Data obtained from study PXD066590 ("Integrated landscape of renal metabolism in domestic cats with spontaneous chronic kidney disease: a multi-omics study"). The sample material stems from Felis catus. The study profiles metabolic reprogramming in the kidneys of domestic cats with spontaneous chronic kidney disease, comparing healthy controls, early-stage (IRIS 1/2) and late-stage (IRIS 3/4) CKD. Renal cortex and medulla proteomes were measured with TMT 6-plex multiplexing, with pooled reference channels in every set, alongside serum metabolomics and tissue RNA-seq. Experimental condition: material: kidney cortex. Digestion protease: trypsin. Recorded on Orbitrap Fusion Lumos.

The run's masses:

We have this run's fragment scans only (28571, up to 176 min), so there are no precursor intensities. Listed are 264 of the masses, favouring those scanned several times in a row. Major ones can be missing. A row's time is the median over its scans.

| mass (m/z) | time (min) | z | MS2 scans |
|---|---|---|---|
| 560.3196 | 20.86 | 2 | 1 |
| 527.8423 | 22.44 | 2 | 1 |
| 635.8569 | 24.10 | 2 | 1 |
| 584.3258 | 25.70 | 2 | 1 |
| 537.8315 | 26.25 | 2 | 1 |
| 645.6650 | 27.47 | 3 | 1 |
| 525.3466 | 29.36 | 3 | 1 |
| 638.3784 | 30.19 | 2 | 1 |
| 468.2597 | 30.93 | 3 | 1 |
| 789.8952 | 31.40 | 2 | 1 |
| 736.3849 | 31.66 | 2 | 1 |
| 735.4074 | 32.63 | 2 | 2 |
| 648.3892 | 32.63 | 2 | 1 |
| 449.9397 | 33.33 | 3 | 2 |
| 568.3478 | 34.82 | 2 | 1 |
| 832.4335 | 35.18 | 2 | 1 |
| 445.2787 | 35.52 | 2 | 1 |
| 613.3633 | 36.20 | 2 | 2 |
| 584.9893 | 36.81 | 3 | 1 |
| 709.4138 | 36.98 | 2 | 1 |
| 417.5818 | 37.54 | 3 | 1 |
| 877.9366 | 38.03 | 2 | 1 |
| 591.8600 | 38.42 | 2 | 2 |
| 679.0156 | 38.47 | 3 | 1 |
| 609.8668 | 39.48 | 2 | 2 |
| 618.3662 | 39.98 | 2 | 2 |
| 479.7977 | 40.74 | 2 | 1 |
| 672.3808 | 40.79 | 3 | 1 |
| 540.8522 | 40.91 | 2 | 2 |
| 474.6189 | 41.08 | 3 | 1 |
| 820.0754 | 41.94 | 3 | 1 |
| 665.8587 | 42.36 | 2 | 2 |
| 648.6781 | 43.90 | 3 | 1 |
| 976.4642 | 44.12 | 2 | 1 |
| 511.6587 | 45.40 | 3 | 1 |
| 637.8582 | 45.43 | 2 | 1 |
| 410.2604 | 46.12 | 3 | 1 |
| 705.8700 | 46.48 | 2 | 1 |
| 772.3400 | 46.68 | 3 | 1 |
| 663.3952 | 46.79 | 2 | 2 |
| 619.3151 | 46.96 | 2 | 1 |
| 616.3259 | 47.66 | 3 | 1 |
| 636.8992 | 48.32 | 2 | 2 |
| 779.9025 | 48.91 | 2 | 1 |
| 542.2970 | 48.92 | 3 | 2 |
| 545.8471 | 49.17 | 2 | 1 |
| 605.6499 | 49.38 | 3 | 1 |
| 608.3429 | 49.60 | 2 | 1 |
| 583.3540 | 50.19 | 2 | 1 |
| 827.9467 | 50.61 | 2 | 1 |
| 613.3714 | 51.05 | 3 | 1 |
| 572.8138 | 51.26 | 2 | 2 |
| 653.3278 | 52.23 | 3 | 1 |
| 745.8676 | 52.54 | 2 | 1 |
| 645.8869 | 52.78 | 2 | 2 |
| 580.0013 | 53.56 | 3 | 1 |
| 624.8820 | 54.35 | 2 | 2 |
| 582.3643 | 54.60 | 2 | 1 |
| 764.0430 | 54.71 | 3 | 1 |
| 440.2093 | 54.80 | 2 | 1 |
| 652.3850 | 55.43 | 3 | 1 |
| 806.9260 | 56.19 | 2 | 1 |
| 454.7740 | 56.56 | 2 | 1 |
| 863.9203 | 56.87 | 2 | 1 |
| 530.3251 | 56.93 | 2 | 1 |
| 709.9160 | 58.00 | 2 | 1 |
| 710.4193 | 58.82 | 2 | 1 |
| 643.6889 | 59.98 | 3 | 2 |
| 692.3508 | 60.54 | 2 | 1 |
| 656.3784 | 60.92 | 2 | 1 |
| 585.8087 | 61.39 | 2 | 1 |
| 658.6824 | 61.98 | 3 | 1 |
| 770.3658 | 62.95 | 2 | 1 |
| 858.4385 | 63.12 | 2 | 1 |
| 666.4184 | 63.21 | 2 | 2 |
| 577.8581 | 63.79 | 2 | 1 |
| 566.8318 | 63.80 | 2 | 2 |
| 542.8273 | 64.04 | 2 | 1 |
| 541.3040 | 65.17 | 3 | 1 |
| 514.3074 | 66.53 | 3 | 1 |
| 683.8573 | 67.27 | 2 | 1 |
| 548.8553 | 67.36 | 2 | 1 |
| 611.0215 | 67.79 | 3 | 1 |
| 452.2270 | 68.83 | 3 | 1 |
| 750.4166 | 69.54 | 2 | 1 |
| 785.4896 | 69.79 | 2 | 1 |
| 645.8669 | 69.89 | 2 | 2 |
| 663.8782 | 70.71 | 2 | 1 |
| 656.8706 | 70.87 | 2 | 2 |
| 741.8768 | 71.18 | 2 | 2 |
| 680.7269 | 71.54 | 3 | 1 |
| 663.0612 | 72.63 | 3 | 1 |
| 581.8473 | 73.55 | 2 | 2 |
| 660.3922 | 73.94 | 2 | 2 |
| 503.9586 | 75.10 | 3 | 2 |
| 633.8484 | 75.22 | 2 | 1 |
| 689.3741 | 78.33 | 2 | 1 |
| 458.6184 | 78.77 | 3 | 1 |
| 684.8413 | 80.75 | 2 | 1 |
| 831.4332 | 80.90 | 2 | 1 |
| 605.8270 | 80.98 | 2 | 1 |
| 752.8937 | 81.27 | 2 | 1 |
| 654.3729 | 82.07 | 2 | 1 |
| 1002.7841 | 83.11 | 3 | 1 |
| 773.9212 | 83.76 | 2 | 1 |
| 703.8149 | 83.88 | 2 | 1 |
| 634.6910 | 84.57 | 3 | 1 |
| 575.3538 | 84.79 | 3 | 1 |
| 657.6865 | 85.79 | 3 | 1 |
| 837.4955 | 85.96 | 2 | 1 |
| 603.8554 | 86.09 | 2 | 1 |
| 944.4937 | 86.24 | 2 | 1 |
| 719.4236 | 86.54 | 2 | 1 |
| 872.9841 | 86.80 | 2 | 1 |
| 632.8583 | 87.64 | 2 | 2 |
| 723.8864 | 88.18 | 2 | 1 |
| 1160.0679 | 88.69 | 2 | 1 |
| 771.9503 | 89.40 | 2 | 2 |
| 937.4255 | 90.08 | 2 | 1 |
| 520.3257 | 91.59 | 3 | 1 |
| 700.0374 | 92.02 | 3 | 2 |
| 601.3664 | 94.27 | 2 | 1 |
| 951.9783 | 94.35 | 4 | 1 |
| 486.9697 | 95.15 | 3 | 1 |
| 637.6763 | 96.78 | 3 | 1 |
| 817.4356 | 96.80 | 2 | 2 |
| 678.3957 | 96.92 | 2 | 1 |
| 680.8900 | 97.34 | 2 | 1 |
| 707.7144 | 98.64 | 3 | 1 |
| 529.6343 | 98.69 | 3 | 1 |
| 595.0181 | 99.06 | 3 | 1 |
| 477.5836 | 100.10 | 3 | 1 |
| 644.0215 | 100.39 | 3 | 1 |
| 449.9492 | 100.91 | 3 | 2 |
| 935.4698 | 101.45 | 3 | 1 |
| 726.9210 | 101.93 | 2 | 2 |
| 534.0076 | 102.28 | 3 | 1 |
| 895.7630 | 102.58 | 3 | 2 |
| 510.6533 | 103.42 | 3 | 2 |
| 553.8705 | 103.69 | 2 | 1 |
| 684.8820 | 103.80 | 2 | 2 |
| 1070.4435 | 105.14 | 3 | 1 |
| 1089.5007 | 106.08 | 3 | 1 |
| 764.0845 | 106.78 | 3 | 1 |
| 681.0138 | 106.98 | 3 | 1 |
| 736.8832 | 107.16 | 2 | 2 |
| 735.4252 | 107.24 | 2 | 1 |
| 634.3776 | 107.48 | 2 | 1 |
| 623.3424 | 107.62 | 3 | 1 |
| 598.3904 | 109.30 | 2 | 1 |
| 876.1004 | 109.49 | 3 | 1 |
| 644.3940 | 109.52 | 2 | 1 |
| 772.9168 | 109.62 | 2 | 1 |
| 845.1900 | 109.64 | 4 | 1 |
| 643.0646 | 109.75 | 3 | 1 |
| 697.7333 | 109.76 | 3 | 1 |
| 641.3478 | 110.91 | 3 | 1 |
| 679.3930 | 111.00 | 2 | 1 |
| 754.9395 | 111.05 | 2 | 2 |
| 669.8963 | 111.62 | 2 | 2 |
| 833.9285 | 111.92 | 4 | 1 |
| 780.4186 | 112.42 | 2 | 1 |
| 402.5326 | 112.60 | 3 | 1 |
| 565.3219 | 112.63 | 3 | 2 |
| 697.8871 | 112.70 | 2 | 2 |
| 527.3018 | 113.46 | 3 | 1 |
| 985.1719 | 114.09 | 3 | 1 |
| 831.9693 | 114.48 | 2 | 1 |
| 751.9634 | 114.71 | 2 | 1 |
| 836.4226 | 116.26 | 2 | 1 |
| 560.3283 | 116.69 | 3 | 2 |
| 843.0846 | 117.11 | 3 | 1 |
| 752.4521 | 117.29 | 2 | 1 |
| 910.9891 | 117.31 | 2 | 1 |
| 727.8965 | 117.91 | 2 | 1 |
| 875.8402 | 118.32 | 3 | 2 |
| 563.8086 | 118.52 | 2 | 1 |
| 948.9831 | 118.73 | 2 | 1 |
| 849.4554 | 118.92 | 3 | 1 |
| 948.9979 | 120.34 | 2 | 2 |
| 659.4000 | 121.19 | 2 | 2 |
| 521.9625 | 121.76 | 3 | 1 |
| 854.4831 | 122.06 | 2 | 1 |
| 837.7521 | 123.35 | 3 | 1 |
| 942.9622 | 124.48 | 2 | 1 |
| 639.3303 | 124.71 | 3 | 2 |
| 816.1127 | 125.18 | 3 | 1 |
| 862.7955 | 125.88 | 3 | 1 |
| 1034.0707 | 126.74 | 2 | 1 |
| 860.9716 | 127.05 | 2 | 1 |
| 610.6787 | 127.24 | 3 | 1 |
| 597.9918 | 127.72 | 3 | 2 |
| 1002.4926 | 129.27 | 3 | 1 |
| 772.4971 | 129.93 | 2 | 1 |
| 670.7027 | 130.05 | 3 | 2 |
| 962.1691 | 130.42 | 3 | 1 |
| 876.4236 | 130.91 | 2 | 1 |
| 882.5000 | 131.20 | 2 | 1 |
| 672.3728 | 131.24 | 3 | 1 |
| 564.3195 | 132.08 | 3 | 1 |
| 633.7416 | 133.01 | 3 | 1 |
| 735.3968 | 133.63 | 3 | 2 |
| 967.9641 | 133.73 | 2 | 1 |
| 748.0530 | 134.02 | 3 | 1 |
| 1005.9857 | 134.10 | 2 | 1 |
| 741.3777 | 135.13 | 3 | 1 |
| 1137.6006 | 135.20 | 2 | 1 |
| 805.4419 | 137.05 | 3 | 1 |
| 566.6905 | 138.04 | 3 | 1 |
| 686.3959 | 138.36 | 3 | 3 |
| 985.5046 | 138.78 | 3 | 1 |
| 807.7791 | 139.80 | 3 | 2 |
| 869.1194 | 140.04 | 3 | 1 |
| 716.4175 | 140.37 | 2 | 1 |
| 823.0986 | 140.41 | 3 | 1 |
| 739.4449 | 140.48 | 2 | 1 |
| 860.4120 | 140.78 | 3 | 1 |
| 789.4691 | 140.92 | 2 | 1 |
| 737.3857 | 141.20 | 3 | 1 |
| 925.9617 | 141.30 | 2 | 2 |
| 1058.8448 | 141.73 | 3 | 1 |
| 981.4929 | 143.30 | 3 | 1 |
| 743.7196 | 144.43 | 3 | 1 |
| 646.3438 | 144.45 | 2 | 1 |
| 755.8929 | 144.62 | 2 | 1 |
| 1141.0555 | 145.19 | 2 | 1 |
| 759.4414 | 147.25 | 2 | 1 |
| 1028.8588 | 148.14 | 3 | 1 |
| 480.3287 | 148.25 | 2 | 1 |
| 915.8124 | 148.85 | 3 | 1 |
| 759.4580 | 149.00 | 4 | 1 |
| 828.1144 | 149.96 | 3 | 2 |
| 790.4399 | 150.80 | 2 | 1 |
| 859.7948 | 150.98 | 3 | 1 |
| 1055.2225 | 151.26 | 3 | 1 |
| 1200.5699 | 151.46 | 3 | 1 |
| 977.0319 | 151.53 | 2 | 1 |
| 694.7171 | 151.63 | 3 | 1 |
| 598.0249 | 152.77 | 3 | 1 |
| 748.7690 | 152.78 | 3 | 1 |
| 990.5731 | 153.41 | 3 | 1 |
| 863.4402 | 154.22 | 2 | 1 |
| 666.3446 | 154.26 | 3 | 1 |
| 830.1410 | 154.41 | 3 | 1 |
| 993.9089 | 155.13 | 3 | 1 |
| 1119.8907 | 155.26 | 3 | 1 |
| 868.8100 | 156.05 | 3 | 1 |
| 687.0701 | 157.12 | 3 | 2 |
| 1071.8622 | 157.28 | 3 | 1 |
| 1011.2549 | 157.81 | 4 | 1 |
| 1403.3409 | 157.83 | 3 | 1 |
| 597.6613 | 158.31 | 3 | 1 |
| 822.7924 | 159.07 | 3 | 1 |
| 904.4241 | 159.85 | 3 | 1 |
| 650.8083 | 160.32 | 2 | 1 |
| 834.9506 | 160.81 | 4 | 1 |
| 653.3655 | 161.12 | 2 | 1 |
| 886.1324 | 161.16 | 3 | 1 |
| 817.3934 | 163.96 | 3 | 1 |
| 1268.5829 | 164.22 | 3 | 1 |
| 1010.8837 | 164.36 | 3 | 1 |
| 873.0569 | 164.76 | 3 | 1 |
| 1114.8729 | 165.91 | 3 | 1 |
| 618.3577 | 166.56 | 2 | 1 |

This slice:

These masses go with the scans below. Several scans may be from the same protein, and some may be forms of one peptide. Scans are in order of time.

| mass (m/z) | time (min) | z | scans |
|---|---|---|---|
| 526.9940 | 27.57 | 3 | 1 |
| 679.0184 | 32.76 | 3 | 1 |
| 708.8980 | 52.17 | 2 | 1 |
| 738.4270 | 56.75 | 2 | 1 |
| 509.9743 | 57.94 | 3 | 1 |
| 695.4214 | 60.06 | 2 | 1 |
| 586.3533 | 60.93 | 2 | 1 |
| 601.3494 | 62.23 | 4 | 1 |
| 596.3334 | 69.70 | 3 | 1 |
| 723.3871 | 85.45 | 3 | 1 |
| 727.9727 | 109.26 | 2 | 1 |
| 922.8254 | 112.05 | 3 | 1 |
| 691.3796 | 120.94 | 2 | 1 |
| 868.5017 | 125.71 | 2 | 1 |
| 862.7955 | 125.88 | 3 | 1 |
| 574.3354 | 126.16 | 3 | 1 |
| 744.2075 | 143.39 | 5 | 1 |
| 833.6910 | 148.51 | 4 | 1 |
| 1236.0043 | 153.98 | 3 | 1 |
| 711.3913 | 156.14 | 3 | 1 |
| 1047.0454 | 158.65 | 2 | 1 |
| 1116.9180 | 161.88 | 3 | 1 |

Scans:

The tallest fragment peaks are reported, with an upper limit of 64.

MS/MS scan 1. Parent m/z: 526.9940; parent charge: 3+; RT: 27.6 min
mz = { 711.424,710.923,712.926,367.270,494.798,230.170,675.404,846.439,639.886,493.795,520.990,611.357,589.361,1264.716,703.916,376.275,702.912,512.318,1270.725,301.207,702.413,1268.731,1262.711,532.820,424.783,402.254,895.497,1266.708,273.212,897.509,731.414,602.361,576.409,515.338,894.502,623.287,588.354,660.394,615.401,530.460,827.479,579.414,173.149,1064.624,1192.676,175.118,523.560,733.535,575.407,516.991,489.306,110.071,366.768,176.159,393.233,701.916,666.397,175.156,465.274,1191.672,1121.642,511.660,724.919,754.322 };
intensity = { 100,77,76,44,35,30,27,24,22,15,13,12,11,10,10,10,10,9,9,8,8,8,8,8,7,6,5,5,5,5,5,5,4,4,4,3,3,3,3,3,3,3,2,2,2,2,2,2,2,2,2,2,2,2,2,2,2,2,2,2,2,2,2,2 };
Fragment assignments:
376.275: y1
733.535: y2
367.270: y2++
424.783: y3++
489.306: y4++
1064.624: y5
532.820: y5++
589.361: y6++
639.886: y7++
301.207: b1
402.254: b2
515.338: b3
731.414: b5
846.439: b6
273.212: a1
520.990: precursor-H2O+++
230.170: tag ion
Call: [TMT6plex]-ATLSEDK[TMT6plex]K[TMT6plex], 99%

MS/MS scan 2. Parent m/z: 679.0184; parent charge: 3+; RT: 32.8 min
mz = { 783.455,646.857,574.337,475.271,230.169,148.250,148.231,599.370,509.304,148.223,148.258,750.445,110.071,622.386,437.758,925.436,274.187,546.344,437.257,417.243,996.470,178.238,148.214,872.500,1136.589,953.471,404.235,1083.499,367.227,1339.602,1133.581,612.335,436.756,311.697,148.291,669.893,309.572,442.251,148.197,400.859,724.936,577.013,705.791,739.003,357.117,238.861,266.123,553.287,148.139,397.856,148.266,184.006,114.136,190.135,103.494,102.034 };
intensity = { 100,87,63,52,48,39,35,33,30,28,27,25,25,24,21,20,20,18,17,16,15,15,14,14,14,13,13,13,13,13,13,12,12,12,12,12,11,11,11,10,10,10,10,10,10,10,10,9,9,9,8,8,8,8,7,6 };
Fragment assignments:
274.187: y2
925.436: y9
996.470: y10
1083.499: y11
367.227: b1
509.304: b3
622.386: b4
311.697: b4++
750.445: b5
417.243: b6-H2O++
110.071: Imm-H
230.169: tag ion
Call: [TMT6plex]-HAALQTTSAGSGSFTDVR, 90%

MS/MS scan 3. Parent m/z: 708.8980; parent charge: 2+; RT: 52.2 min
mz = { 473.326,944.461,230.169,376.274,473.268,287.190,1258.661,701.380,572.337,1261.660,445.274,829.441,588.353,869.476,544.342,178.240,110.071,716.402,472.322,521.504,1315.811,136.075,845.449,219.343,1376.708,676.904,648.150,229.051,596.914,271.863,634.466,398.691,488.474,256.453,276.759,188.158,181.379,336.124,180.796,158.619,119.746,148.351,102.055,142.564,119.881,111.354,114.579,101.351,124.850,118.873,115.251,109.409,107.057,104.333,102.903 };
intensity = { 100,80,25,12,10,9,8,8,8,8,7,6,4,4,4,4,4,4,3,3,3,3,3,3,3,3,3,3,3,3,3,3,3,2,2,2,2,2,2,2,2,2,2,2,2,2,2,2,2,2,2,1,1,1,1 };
Fragment assignments:
376.274: y1
473.326: y2
588.353: y3
845.449: y5
287.190: b1
473.268: b2
572.337: b3
701.380: b4
829.441: b5
944.461: b6
445.274: a2
544.342: a3
102.055: Imm-E
230.169: tag ion
Call: [TMT6plex]-GWVEQDPK[TMT6plex], 99%

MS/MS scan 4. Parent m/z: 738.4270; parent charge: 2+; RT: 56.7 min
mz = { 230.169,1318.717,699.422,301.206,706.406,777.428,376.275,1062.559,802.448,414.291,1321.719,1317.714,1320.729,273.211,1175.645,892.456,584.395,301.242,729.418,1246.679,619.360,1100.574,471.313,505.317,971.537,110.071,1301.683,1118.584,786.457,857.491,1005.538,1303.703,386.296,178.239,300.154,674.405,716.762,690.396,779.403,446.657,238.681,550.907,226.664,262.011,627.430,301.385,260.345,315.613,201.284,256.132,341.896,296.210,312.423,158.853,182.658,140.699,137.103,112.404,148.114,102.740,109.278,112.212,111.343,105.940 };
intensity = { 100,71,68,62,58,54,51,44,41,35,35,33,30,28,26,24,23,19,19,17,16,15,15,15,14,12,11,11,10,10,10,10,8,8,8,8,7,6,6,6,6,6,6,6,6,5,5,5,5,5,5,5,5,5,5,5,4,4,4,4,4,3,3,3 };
Fragment assignments:
376.275: y1
505.317: y2
619.360: y3
690.396: y4
777.428: y5
892.456: y6
1005.538: y7
1062.559: y8
1175.645: y9
301.206: b1
414.291: b2
471.313: b3
584.395: b4
699.422: b5
786.457: b6
857.491: b7
971.537: b8
1100.574: b9
273.211: a1
386.296: a2
729.418: precursor-H2O++
230.169: tag ion
Call: [TMT6plex]-ALGLDSANEK[TMT6plex], 99%

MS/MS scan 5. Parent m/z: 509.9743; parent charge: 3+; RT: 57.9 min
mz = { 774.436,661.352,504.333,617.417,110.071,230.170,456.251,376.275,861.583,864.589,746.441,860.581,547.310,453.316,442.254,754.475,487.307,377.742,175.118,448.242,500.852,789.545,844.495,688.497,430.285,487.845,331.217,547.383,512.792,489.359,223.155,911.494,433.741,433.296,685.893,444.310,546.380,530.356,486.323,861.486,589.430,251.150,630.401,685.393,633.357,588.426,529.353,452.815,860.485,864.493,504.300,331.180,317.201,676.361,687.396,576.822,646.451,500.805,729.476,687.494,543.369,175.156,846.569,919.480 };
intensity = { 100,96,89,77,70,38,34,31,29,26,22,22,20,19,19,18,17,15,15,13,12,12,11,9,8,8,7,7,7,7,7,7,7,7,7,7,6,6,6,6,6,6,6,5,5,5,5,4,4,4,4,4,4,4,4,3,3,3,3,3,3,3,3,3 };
Fragment assignments:
376.275: y1
504.333: y2
617.417: y3
754.475: y4
377.742: y4++
317.201: b1
448.242: b2
547.310: b3
661.352: b4
774.436: b5
911.494: b6
456.251: b6++
512.792: b7++
576.822: b8++
486.323: y2-H2O
487.307: y2-NH3
633.357: a4
746.441: a5
504.300: precursor-NH3+++
223.155: int(LH-CO)
251.150: int(LH)
110.071: Imm-H
230.170: tag ion
Call: [TMT6plex]-SMVNLHIQK[TMT6plex], 99%

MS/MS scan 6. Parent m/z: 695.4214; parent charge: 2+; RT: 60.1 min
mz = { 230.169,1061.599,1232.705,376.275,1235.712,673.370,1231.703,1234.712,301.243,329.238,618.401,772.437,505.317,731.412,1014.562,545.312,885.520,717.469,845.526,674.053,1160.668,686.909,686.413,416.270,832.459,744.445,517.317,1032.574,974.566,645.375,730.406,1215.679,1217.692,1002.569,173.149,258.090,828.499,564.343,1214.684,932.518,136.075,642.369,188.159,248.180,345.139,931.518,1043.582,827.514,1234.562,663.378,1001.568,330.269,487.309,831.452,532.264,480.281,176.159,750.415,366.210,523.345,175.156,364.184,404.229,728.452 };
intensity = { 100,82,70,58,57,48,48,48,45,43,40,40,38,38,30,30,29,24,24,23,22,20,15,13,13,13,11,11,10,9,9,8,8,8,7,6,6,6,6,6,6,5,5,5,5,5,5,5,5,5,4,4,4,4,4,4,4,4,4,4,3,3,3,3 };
Fragment assignments:
376.275: y1
505.317: y2
618.401: y3
717.469: y4
845.526: y5
974.566: y6
1061.599: y7
329.238: b1
416.270: b2
545.312: b3
673.370: b4
772.437: b5
885.520: b6
1014.562: b7
487.309: y2-H2O
827.514: y5-H2O
828.499: y5-NH3
1043.582: y7-H2O
301.243: a1
517.317: a3
645.375: a4
744.445: a5
686.413: precursor-H2O++
686.909: precursor-NH3++
345.139: int(SEQ)
230.169: tag ion
Call: [TMT6plex]-VSEQVLEK[TMT6plex], 99%

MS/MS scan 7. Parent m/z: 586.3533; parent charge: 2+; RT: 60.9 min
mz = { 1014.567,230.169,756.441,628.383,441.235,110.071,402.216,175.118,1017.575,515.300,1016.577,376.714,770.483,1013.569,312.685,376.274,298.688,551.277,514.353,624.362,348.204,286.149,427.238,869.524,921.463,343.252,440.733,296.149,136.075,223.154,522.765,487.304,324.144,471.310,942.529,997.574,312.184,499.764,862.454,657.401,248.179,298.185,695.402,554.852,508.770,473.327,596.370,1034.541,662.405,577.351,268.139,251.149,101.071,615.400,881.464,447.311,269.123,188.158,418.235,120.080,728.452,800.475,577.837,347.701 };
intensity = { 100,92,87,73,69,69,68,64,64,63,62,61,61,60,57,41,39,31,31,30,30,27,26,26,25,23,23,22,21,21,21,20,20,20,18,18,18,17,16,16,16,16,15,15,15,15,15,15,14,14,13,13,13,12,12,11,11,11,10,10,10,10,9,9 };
Fragment assignments:
175.118: y1
657.401: y5
770.483: y6
402.216: b2
515.300: b3
628.383: b4
756.441: b5
869.524: b6
997.574: b7
286.149: y2-NH3
487.304: a3
577.837: precursor-NH3++
101.071: Imm-Q
230.169: tag ion
Call: [TMT6plex]-GDIIQLQR, 99%

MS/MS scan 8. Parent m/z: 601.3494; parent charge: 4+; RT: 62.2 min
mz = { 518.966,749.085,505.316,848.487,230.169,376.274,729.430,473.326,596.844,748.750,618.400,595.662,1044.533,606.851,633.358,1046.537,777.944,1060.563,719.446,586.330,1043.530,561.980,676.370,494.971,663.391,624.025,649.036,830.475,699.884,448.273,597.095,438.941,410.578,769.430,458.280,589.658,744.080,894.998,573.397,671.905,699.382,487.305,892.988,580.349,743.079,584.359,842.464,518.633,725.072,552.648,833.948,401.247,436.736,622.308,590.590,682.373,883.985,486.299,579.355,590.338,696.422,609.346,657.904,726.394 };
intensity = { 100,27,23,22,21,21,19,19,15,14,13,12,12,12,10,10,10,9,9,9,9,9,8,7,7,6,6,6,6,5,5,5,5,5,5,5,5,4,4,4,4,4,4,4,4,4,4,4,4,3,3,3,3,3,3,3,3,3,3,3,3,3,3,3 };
Fragment assignments:
376.274: y1
505.316: y2
618.400: y3
719.446: y4
848.487: y5
1060.563: y7
830.475: y10++
894.998: y11++
649.036: y12+++
458.280: b2
436.736: b5++
410.578: b6+++
671.905: b7++
448.273: b7+++
777.944: b9++
518.966: b9+++
842.464: b10++
561.980: b10+++
892.988: b11++
595.662: b11+++
633.358: b12+++
676.370: b13+++
487.305: y2-H2O
726.394: b4-NH3
606.851: b6-NH3++
663.391: b7-NH3++
769.430: b9-NH3++
833.948: b10-NH3++
883.985: b11-H2O++
596.844: precursor-H2O++++
597.095: precursor-NH3++++
729.430: int(EEK[TMT6plex]I)
230.169: tag ion
Call: [TMT6plex]-IDREEK[TMT6plex]IPDETLEK[TMT6plex], 99%

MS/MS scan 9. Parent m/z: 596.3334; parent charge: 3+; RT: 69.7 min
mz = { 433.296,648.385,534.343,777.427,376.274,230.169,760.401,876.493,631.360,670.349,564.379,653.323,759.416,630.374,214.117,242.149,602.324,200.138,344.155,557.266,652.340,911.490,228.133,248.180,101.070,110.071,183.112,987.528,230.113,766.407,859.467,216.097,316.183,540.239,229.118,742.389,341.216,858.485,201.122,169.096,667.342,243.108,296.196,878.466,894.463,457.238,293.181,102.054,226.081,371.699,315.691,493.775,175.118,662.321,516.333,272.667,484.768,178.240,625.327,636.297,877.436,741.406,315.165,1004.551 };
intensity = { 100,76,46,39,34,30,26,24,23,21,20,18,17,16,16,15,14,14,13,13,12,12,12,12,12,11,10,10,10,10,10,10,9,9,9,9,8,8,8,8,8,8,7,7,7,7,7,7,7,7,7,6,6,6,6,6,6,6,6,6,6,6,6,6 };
Fragment assignments:
376.274: y1
433.296: y2
534.343: y3
648.385: y4
777.427: y5
876.493: y6
1004.551: y7
214.117: b2
315.165: b3
557.266: b5
670.349: b6
911.490: b8
516.333: y3-H2O
630.374: y4-H2O
631.360: y4-NH3
315.691: y4-H2O++
316.183: y4-NH3++
759.416: y5-H2O
760.401: y5-NH3
858.485: y6-H2O
859.467: y6-NH3
987.528: y7-NH3
493.775: y7-H2O++
540.239: b5-NH3
652.340: b6-H2O
653.323: b6-NH3
766.407: b7-NH3
894.463: b8-NH3
200.138: int(NL-CO)
201.122: int(VE-CO)
216.097: int(NT)
228.133: int(NL)
229.118: int(VE)
230.113: int(TQ)
242.149: int(LQ)
243.108: int(QN)
341.216: int(NLL)
344.155: int(NTQ)
457.238: int(TQNL)
101.070: Imm-Q
102.054: Imm-E
230.169: tag ion
Call: VNTQNLLQVENTGK[TMT6plex], 99%

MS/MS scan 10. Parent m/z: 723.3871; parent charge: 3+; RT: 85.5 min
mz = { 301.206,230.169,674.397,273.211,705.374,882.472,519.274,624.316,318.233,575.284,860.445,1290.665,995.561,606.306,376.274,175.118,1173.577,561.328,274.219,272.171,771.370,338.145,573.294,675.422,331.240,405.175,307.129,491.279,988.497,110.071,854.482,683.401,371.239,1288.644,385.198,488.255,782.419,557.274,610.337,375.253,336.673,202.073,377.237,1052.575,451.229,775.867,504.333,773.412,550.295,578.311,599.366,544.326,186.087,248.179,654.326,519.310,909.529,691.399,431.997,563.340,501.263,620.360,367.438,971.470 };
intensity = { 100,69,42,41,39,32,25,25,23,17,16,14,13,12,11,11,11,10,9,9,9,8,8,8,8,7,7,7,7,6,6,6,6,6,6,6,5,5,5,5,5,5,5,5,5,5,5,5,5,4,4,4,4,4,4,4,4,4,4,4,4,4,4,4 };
Fragment assignments:
175.118: y1
272.171: y2
371.239: y3
573.294: y5
773.412: y7
860.445: y8
988.497: y9
1173.577: y11
488.255: b2
575.284: b3
882.472: b6
995.561: b7
1052.575: b8
971.470: y9-NH3
557.274: b3-H2O
654.326: b4-H2O
1290.665: b10-H2O
854.482: a6
230.169: tag ion
Call: [TMT6plex]-EESPPLIGQQSTVSDVPR, 99%

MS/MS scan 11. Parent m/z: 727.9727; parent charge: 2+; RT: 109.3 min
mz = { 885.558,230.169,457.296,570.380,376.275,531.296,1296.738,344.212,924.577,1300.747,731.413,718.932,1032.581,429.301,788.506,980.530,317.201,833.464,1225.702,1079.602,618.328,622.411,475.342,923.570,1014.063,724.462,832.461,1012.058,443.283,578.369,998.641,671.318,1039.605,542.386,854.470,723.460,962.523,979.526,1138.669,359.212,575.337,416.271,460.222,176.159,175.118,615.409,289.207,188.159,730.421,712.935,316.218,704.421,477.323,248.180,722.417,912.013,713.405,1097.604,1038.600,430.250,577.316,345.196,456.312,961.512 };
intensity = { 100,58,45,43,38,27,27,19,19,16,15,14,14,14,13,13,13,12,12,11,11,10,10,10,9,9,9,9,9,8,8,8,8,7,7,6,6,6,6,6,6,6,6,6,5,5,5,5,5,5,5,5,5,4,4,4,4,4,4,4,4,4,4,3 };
Fragment assignments:
376.275: y1
477.323: y2
578.369: y3
788.506: y5
885.558: y6
443.283: y6++
998.641: y7
344.212: b1
457.296: b2
570.380: b3
316.218: a1
429.301: a2
542.386: a3
230.169: tag ion
Call: [TMT6plex]-NIIPPLTTK[TMT6plex], 99%

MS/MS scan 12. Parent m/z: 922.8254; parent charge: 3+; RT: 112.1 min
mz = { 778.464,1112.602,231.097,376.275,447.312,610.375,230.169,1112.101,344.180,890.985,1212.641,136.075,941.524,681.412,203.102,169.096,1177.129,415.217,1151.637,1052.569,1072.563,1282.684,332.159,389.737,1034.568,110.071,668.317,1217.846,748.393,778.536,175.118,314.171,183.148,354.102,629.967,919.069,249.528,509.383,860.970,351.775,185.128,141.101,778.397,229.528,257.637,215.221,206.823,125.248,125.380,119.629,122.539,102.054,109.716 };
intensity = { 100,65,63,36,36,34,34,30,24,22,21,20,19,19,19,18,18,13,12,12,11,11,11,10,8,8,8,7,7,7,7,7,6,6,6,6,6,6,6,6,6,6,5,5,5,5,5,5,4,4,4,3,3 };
Fragment assignments:
376.275: y1
447.312: y2
610.375: y3
681.412: y4
778.464: y5
389.737: y5++
941.524: y6
1072.563: y7
1112.101: y18++
231.097: b2
344.180: b3
415.217: b4
203.102: a2
141.101: int(PA-CO)
169.096: int(PA)
185.128: int(LA)
314.171: int(ELA)
332.159: int(YPA)
102.054: Imm-E
136.075: Imm-Y
230.169: tag ion
1112.602: y18++ 13C
Call: TELAEPIAVRPTSETVMYPAYAK[TMT6plex], 99%

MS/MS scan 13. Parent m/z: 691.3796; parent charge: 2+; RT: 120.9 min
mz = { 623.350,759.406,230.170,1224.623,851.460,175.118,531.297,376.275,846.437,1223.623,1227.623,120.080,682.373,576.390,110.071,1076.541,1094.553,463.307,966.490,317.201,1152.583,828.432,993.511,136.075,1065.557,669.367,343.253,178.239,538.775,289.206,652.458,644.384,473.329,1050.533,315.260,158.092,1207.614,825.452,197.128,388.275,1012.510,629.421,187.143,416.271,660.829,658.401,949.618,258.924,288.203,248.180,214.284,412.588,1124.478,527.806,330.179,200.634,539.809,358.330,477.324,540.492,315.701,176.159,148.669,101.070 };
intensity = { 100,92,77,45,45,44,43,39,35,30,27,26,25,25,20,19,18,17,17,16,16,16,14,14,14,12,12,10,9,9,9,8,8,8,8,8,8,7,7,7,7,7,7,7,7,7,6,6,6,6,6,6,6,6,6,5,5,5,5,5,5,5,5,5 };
Fragment assignments:
175.118: y1
288.203: y2
623.350: y5
851.460: y7
966.490: y8
1065.557: y9
317.201: b1
416.271: b2
531.297: b3
644.384: b4
759.406: b5
846.437: b6
993.511: b7
1094.553: b8
158.092: y1-NH3
828.432: b6-H2O
1076.541: b8-H2O
289.206: a1
388.275: a2
682.373: precursor-H2O++
120.080: Imm-F
230.170: tag ion
Call: [TMT6plex]-SVDLDSFTIR, 99%

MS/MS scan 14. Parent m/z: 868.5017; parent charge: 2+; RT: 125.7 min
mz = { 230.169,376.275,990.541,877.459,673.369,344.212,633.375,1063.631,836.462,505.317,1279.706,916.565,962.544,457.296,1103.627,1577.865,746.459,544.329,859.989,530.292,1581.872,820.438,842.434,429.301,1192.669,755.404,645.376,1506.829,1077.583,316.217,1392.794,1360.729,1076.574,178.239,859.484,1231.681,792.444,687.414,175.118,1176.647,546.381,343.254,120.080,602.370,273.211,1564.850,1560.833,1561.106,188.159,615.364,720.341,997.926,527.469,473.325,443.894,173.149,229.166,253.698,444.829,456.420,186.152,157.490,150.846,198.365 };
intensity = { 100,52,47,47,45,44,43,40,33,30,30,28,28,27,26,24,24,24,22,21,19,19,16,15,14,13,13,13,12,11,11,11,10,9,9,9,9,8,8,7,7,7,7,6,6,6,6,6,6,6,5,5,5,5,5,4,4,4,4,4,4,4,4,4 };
Fragment assignments:
376.275: y1
505.317: y2
633.375: y3
746.459: y4
916.565: y6
1063.631: y7
1192.669: y8
1279.706: y9
1392.794: y10
344.212: b1
457.296: b2
544.329: b3
673.369: b4
820.438: b5
877.459: b6
990.541: b7
1103.627: b8
1231.681: b9
1360.729: b10
615.364: y3-H2O
316.217: a1
429.301: a2
645.376: a4
792.444: a5
859.989: precursor-NH3++
120.080: Imm-F
230.169: tag ion
Call: [TMT6plex]-NLSEFGLIQEK[TMT6plex], 99%
Likely interfering peptide: [TMT6plex]-WNPGASPSNTGEVNFQSGIIAAR [z=3] - y1 175.118, b2 530.292, y7 687.414, b5 755.404, b6 842.434, y9 962.544, y10 1076.574

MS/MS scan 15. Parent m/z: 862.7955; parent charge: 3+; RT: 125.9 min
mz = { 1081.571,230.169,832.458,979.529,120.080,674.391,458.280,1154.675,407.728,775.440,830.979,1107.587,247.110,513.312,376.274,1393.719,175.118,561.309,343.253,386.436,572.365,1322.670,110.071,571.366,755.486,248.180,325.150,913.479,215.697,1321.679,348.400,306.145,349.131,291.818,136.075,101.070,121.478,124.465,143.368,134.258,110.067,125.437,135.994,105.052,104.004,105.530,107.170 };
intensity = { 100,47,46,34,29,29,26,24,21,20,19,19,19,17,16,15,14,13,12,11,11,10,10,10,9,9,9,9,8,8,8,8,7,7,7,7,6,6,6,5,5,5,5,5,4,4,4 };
Fragment assignments:
175.118: y1
513.312: y4
913.479: y8
1081.571: y10
561.309: b3
674.391: b4
775.440: b5
832.458: b6
979.529: b7
1107.587: b8
1321.679: b10
306.145: int(TGF)
101.070: Imm-Q
120.080: Imm-F
230.169: tag ion
Call: [TMT6plex]-TETITGFQVDAIPANGQTPIQR, 99%

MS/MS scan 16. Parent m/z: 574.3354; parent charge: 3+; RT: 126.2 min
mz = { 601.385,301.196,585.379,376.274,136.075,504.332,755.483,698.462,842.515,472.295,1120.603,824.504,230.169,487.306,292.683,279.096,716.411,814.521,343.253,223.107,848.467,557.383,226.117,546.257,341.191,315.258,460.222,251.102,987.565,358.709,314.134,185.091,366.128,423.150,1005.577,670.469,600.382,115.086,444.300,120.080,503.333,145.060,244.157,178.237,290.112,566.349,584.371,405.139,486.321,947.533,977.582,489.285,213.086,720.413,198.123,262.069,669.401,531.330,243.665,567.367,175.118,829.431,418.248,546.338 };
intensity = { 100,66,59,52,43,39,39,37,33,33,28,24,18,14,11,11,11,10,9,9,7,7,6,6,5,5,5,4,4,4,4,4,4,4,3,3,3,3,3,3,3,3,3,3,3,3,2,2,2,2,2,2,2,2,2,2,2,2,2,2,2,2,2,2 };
Fragment assignments:
376.274: y1
504.332: y2
601.385: y3
301.196: y3++
716.411: y4
358.709: y4++
343.253: b1
472.295: b2
585.379: b3
698.462: b4
755.483: b5
842.515: b6
1005.577: b7
1120.603: b8
486.321: y2-H2O
487.306: y2-NH3
244.157: y2-NH3++
292.683: y3-NH3++
567.367: b3-H2O
824.504: b6-H2O
987.565: b7-H2O
315.258: a1
444.300: a2
557.383: a3
670.469: a4
814.521: a6
977.582: a7
145.060: int(GS)
185.091: int(DP-CO)
198.123: int(PQ-CO)
213.086: int(DP)
223.107: int(SY-CO)
226.117: int(PQ)
251.102: int(SY)
279.096: int(YD)
366.128: int(SYD)
423.150: int(GSYD)
136.075: Imm-Y
230.169: tag ion
Call: [TMT6plex]-IELLGSYDPQK[TMT6plex], 99%

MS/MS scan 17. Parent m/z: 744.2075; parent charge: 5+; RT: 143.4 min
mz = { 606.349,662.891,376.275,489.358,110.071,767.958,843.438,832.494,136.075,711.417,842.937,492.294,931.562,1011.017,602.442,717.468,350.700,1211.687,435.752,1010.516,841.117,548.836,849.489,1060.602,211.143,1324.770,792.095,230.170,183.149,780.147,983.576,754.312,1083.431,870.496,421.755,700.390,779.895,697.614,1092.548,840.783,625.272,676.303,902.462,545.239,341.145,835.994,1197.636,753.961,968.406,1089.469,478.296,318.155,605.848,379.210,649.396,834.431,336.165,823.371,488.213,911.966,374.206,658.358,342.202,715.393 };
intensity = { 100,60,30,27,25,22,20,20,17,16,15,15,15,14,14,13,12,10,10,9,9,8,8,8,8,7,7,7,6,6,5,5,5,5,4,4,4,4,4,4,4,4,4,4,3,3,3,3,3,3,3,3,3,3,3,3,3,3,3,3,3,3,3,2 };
Fragment assignments:
376.275: y1
489.358: y2
602.442: y3
717.468: y4
832.494: y5
931.562: y6
1060.602: y7
842.937: y12++
1010.516: y15++
700.390: b4
350.700: b4++
379.210: b5++
870.496: b6
435.752: b6++
983.576: b7
492.294: b7++
548.836: b8++
1211.687: b9
606.349: b9++
1324.770: b10
662.891: b10++
711.417: b11++
767.958: b12++
849.489: b13++
840.783: b20+++
834.431: y12-NH3++
902.462: y13-H2O++
183.149: int(LP-CO)
211.143: int(LP)
318.155: int(PTH-H2O)
336.165: int(PTH)
341.145: int(PQD)
342.202: int(ILD)
374.206: int(PLY)
488.213: int(PQDF)
625.272: int(PQDFH)
676.303: int(PTHPQD)
754.312: int(PQDFHE)
110.071: Imm-H
136.075: Imm-Y
230.170: tag ion
841.117: b20+++ 13C
843.438: y12++ 13C
1011.017: y15++ 13C
Call: [TMT6plex]-RAQDGIILDLPLYPTHPQDFHEVDDLIK[TMT6plex], 99%

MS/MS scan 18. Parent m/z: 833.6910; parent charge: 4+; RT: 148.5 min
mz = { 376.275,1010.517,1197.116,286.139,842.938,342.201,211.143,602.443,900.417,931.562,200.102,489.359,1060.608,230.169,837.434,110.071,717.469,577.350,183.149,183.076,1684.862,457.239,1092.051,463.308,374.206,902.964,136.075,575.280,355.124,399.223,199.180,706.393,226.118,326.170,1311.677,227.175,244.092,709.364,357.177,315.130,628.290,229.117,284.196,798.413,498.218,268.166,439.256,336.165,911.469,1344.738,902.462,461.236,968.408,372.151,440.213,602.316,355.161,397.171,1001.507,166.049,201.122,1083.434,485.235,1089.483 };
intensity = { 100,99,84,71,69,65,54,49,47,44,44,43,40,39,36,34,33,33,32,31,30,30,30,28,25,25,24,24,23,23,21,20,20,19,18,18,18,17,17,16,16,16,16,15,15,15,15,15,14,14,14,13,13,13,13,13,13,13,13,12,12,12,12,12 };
Against scan 17, the neutral mass is about 385.27 Da lighter. Shared peaks include scan 17's y1, y2, y3, y4, y6, y7, y12++ and y15++. Moved by the same mass: that scan's b4 to 315.130 (b3 here), b6 to 485.235 (b5 here).
Fragment assignments:
376.275: y1
489.359: y2
602.443: y3
717.469: y4
931.562: y6
1060.608: y7
1344.738: y9
1684.862: y12
842.938: y12++
911.469: y13++
1010.517: y15++
1092.051: y16++
1197.116: y18++
798.413: y18+++
200.102: b2
315.130: b3
372.151: b4
485.235: b5
902.462: y13-H2O++
902.964: y13-NH3++
1001.507: y15-H2O++
183.076: b2-NH3
355.124: b4-NH3
457.239: a5
183.149: int(LP-CO)
199.180: int(II-CO)
201.122: int(LD-CO)
211.143: int(LP)
226.118: int(PQ)
227.175: int(II)
229.117: int(LD)
244.092: int(QD)
284.196: int(GII)
286.139: int(DGI)
326.170: int(DLP)
336.165: int(PTH)
342.201: int(ILD)
374.206: int(PLY)
399.223: int(DGII)
439.256: int(LDLP)
709.364: int(PLYPTH)
110.071: Imm-H
136.075: Imm-Y
230.169: tag ion
Call: AQDGIILDLPLYPTHPQDFHEVDDLIK[TMT6plex], 99%

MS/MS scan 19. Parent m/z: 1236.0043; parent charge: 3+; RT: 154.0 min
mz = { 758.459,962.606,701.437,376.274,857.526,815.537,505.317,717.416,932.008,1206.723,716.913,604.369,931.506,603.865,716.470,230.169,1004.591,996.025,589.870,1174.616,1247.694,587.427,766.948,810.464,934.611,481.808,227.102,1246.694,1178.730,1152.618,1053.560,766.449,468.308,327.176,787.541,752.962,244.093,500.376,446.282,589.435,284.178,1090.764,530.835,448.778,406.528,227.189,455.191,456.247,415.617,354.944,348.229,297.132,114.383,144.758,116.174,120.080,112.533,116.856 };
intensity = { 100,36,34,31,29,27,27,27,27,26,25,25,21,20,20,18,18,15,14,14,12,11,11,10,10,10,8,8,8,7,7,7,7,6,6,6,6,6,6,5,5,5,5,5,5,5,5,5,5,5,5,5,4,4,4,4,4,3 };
Fragment assignments:
376.274: y1
505.317: y2
701.437: y4
758.459: y5
857.526: y6
1004.591: y7
1246.694: y9
587.427: b1
716.470: b2
815.537: b3
962.606: b4
481.808: b4++
1206.723: b6
603.865: b6++
716.913: b8++
766.449: b9++
931.506: b12++
996.025: b13++
787.541: a3
934.611: a4
1178.730: a6
227.102: int(PE)
244.093: int(QD)
120.080: Imm-F
230.169: tag ion
604.369: b6++ 13C
717.416: b8++ 13C
766.948: b9++ 13C
932.008: b12++ 13C
Call: [TMT6plex]-K[TMT6plex]EVFPFPEVSQDELNEINQFVGPVEK[TMT6plex], 99%

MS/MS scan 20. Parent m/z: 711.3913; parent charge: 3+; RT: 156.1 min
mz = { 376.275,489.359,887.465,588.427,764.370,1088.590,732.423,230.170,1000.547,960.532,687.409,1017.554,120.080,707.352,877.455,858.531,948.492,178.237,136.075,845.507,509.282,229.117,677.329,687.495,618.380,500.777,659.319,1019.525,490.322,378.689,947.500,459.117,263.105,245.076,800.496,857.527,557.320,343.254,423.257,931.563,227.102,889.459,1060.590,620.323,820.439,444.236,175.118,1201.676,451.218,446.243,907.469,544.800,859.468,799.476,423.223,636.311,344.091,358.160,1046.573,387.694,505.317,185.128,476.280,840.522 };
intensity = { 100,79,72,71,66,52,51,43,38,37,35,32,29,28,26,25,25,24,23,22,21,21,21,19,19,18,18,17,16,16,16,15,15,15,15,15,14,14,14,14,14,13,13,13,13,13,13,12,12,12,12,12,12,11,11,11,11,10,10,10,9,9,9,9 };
Fragment assignments:
175.118: y1
476.280: y4
636.311: y5
707.352: y6
764.370: y7
877.455: y8
948.492: y9
1019.525: y10
446.243: b2
677.329: b5
887.465: b7
1000.547: b8
659.319: b5-H2O
859.468: a7
230.170: tag ion
Call: [TMT6plex]-TN[Deamidated]GSSPLLLAALGAC[Carbamidomethyl]SLTR, 98%

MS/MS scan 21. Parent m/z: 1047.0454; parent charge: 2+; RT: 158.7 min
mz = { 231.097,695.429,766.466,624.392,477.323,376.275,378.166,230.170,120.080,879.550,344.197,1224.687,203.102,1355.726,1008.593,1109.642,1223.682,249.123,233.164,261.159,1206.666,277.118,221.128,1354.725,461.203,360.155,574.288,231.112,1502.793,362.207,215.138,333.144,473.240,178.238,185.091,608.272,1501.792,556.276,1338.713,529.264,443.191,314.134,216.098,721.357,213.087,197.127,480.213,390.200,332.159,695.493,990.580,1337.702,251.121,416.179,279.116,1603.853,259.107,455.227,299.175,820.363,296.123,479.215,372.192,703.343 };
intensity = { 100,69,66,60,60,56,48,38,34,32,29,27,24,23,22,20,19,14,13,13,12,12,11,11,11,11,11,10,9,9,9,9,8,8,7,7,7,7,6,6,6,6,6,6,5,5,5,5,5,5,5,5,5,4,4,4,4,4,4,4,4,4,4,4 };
Fragment assignments:
376.275: y1
477.323: y2
624.392: y3
695.429: y4
766.466: y5
879.550: y6
1008.593: y7
1109.642: y8
1223.682: y9
1354.725: y10
1501.792: y11
231.097: b2
378.166: b3
990.580: y7-H2O
1206.666: y9-NH3
1337.702: y10-NH3
213.087: b2-H2O
360.155: b3-H2O
473.240: b4-H2O
574.288: b5-H2O
721.357: b6-H2O
203.102: a2
197.127: int(LT-H2O)
215.138: int(LT)
216.098: int(NT)
221.128: int(TF-CO)
231.112: int(TF-H2O)
233.164: int(FL-CO)
249.123: int(TF)
251.121: int(FM-CO)
259.107: int(EF-H2O)
261.159: int(FL)
277.118: int(EF)
279.116: int(FM)
344.197: int(FLT-H2O)
362.207: int(FLT)
372.192: int(EFL-H2O)
390.200: int(EFL)
120.080: Imm-F
230.170: tag ion
1224.687: y9 13C
1338.713: y10-NH3 13C
1502.793: y11 13C
Call: TEFLTFMNTELAAFTK[TMT6plex], 99%

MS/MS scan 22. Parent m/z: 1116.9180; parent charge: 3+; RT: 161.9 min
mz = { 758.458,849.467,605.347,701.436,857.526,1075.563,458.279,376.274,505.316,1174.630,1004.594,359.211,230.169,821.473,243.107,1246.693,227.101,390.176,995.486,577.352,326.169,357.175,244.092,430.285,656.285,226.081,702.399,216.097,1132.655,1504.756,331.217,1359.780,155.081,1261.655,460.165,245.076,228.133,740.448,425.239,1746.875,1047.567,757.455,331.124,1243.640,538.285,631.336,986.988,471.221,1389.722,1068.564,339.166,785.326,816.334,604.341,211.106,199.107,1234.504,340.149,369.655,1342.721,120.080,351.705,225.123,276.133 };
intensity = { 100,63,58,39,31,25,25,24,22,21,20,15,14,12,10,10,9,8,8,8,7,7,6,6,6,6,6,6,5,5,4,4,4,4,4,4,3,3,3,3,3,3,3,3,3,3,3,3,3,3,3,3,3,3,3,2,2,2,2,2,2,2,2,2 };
Relative to scan 19, the neutral mass is about 357.26 Da lighter. Recurring here: scan 19's y1, y2, y4, y5, y6, y7 and y9. Moved by the same mass: that scan's b2 to 359.211 (b1 here), b3 to 458.279 (b2 here), b4 to 605.347 (b3 here), b6 to 849.467 (b5 here).
Fragment assignments:
376.274: y1
505.316: y2
701.436: y4
758.458: y5
857.526: y6
1004.594: y7
1132.655: y8
1246.693: y9
1359.780: y10
359.211: b1
458.279: b2
605.347: b3
702.399: b4
849.467: b5
1075.563: b7
1174.630: b8
1261.655: b9
1389.722: b10
1504.756: b11
1746.875: b13
740.448: y5-H2O
1243.640: b9-H2O
331.217: a1
430.285: a2
577.352: a3
821.473: a5
1047.567: a7
155.081: int(GP)
199.107: int(PE-CO)
216.097: int(SQ)
227.101: int(PE)
228.133: int(LN)
243.107: int(NQ)
244.092: int(QD)
245.076: int(DE)
276.133: int(QF)
326.169: int(PEV)
331.124: int(SQD)
339.166: int(ELN-H2O)
357.175: int(ELN)
390.176: int(NQF)
460.165: int(SQDE)
471.221: int(PFPE)
656.285: int(PEVSQD)
120.080: Imm-F
230.169: tag ion
Call: [TMT6plex]-EVFPFPEVSQDELNEINQFVGPVEK[TMT6plex], 99%

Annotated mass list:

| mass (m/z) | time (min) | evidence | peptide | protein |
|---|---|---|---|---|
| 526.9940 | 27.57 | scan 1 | [TMT6plex]-ATLSEDK[TMT6plex]K[TMT6plex] | ACAD9 |
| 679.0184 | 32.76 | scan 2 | [TMT6plex]-HAALQTTSAGSGSFTDVR | FN1 |
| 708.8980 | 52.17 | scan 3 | [TMT6plex]-GWVEQDPK[TMT6plex] | glycerol kinase (A0ABI7YSC8) |
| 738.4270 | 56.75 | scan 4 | [TMT6plex]-ALGLDSANEK[TMT6plex] | FKBP5 |
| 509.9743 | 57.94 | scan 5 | [TMT6plex]-SMVNLHIQK[TMT6plex] | CISD1 |
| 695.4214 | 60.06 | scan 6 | [TMT6plex]-VSEQVLEK[TMT6plex] | ACAD9 |
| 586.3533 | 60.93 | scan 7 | [TMT6plex]-GDIIQLQR | EPRS1 |
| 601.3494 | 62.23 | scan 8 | [TMT6plex]-IDREEK[TMT6plex]IPDETLEK[TMT6plex] | ACAD9 |
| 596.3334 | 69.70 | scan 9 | VNTQNLLQVENTGK[TMT6plex] | PBLD |
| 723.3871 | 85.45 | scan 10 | [TMT6plex]-EESPPLIGQQSTVSDVPR | FN1 |
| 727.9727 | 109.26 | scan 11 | [TMT6plex]-NIIPPLTTK[TMT6plex] | CARKD |
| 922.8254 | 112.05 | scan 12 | TELAEPIAVRPTSETVMYPAYAK[TMT6plex] | EPRS1 |
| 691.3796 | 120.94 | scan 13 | [TMT6plex]-SVDLDSFTIR | CD2AP |
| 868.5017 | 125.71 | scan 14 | [TMT6plex]-NLSEFGLIQEK[TMT6plex] | ACAD9 |
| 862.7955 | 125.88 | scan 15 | [TMT6plex]-TETITGFQVDAIPANGQTPIQR | FN1 |
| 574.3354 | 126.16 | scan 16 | [TMT6plex]-IELLGSYDPQK[TMT6plex] | Low molecular weight phosphotyrosine protein phosphatase (A0ABI7VTE2) |
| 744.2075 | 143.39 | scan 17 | [TMT6plex]-RAQDGIILDLPLYPTHPQDFHEVDDLIK[TMT6plex] | PBLD |
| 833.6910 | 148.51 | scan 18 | AQDGIILDLPLYPTHPQDFHEVDDLIK[TMT6plex] | PBLD |
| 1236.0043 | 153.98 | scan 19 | [TMT6plex]-K[TMT6plex]EVFPFPEVSQDELNEINQFVGPVEK[TMT6plex] | ACAD9 |
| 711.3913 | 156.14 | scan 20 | [TMT6plex]-TN[Deamidated]GSSPLLLAALGAC[Carbamidomethyl]SLTR | CARKD |
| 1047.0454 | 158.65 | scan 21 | TEFLTFMNTELAAFTK[TMT6plex] | S100A11 |
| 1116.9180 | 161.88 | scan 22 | [TMT6plex]-EVFPFPEVSQDELNEINQFVGPVEK[TMT6plex] | ACAD9 |

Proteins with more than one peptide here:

- Scans 1, 6, 8, 14, 19 and 22: 6 peptides of Acyl-CoA dehydrogenase family member 9 (ACAD9, A0ABI7WV79). These scans cover residues 51-76, 87-100, 196-203, 335-345 and 601-608 of its 621 residues.
- Scans 2, 10 and 15: 3 peptides of Fibronectin (FN1, A0ABI7ZSN8). These scans cover residues 273-290, 1435-1452 and 1838-1859 of its 2384 residues.
- Scans 7 and 12: 2 peptides of Glutamate--tRNA ligase (EPRS1, A0ABI7W2Q3). These scans cover residues 674-681 and 1116-1138 of its 1576 residues.
- Scans 9, 17 and 18: 3 peptides of Phenazine biosynthesis like protein domain containing (PBLD, A0ABI7ZBV2). These scans cover residues 114-141 and 179-192 of its 288 residues.
- Scans 11 and 20: 2 peptides of ATP-dependent (S)-NAD(P)H-hydrate dehydratase (CARKD, A0ABI7WHA6). These scans cover residues 30-38 and 267-285 of its 318 residues.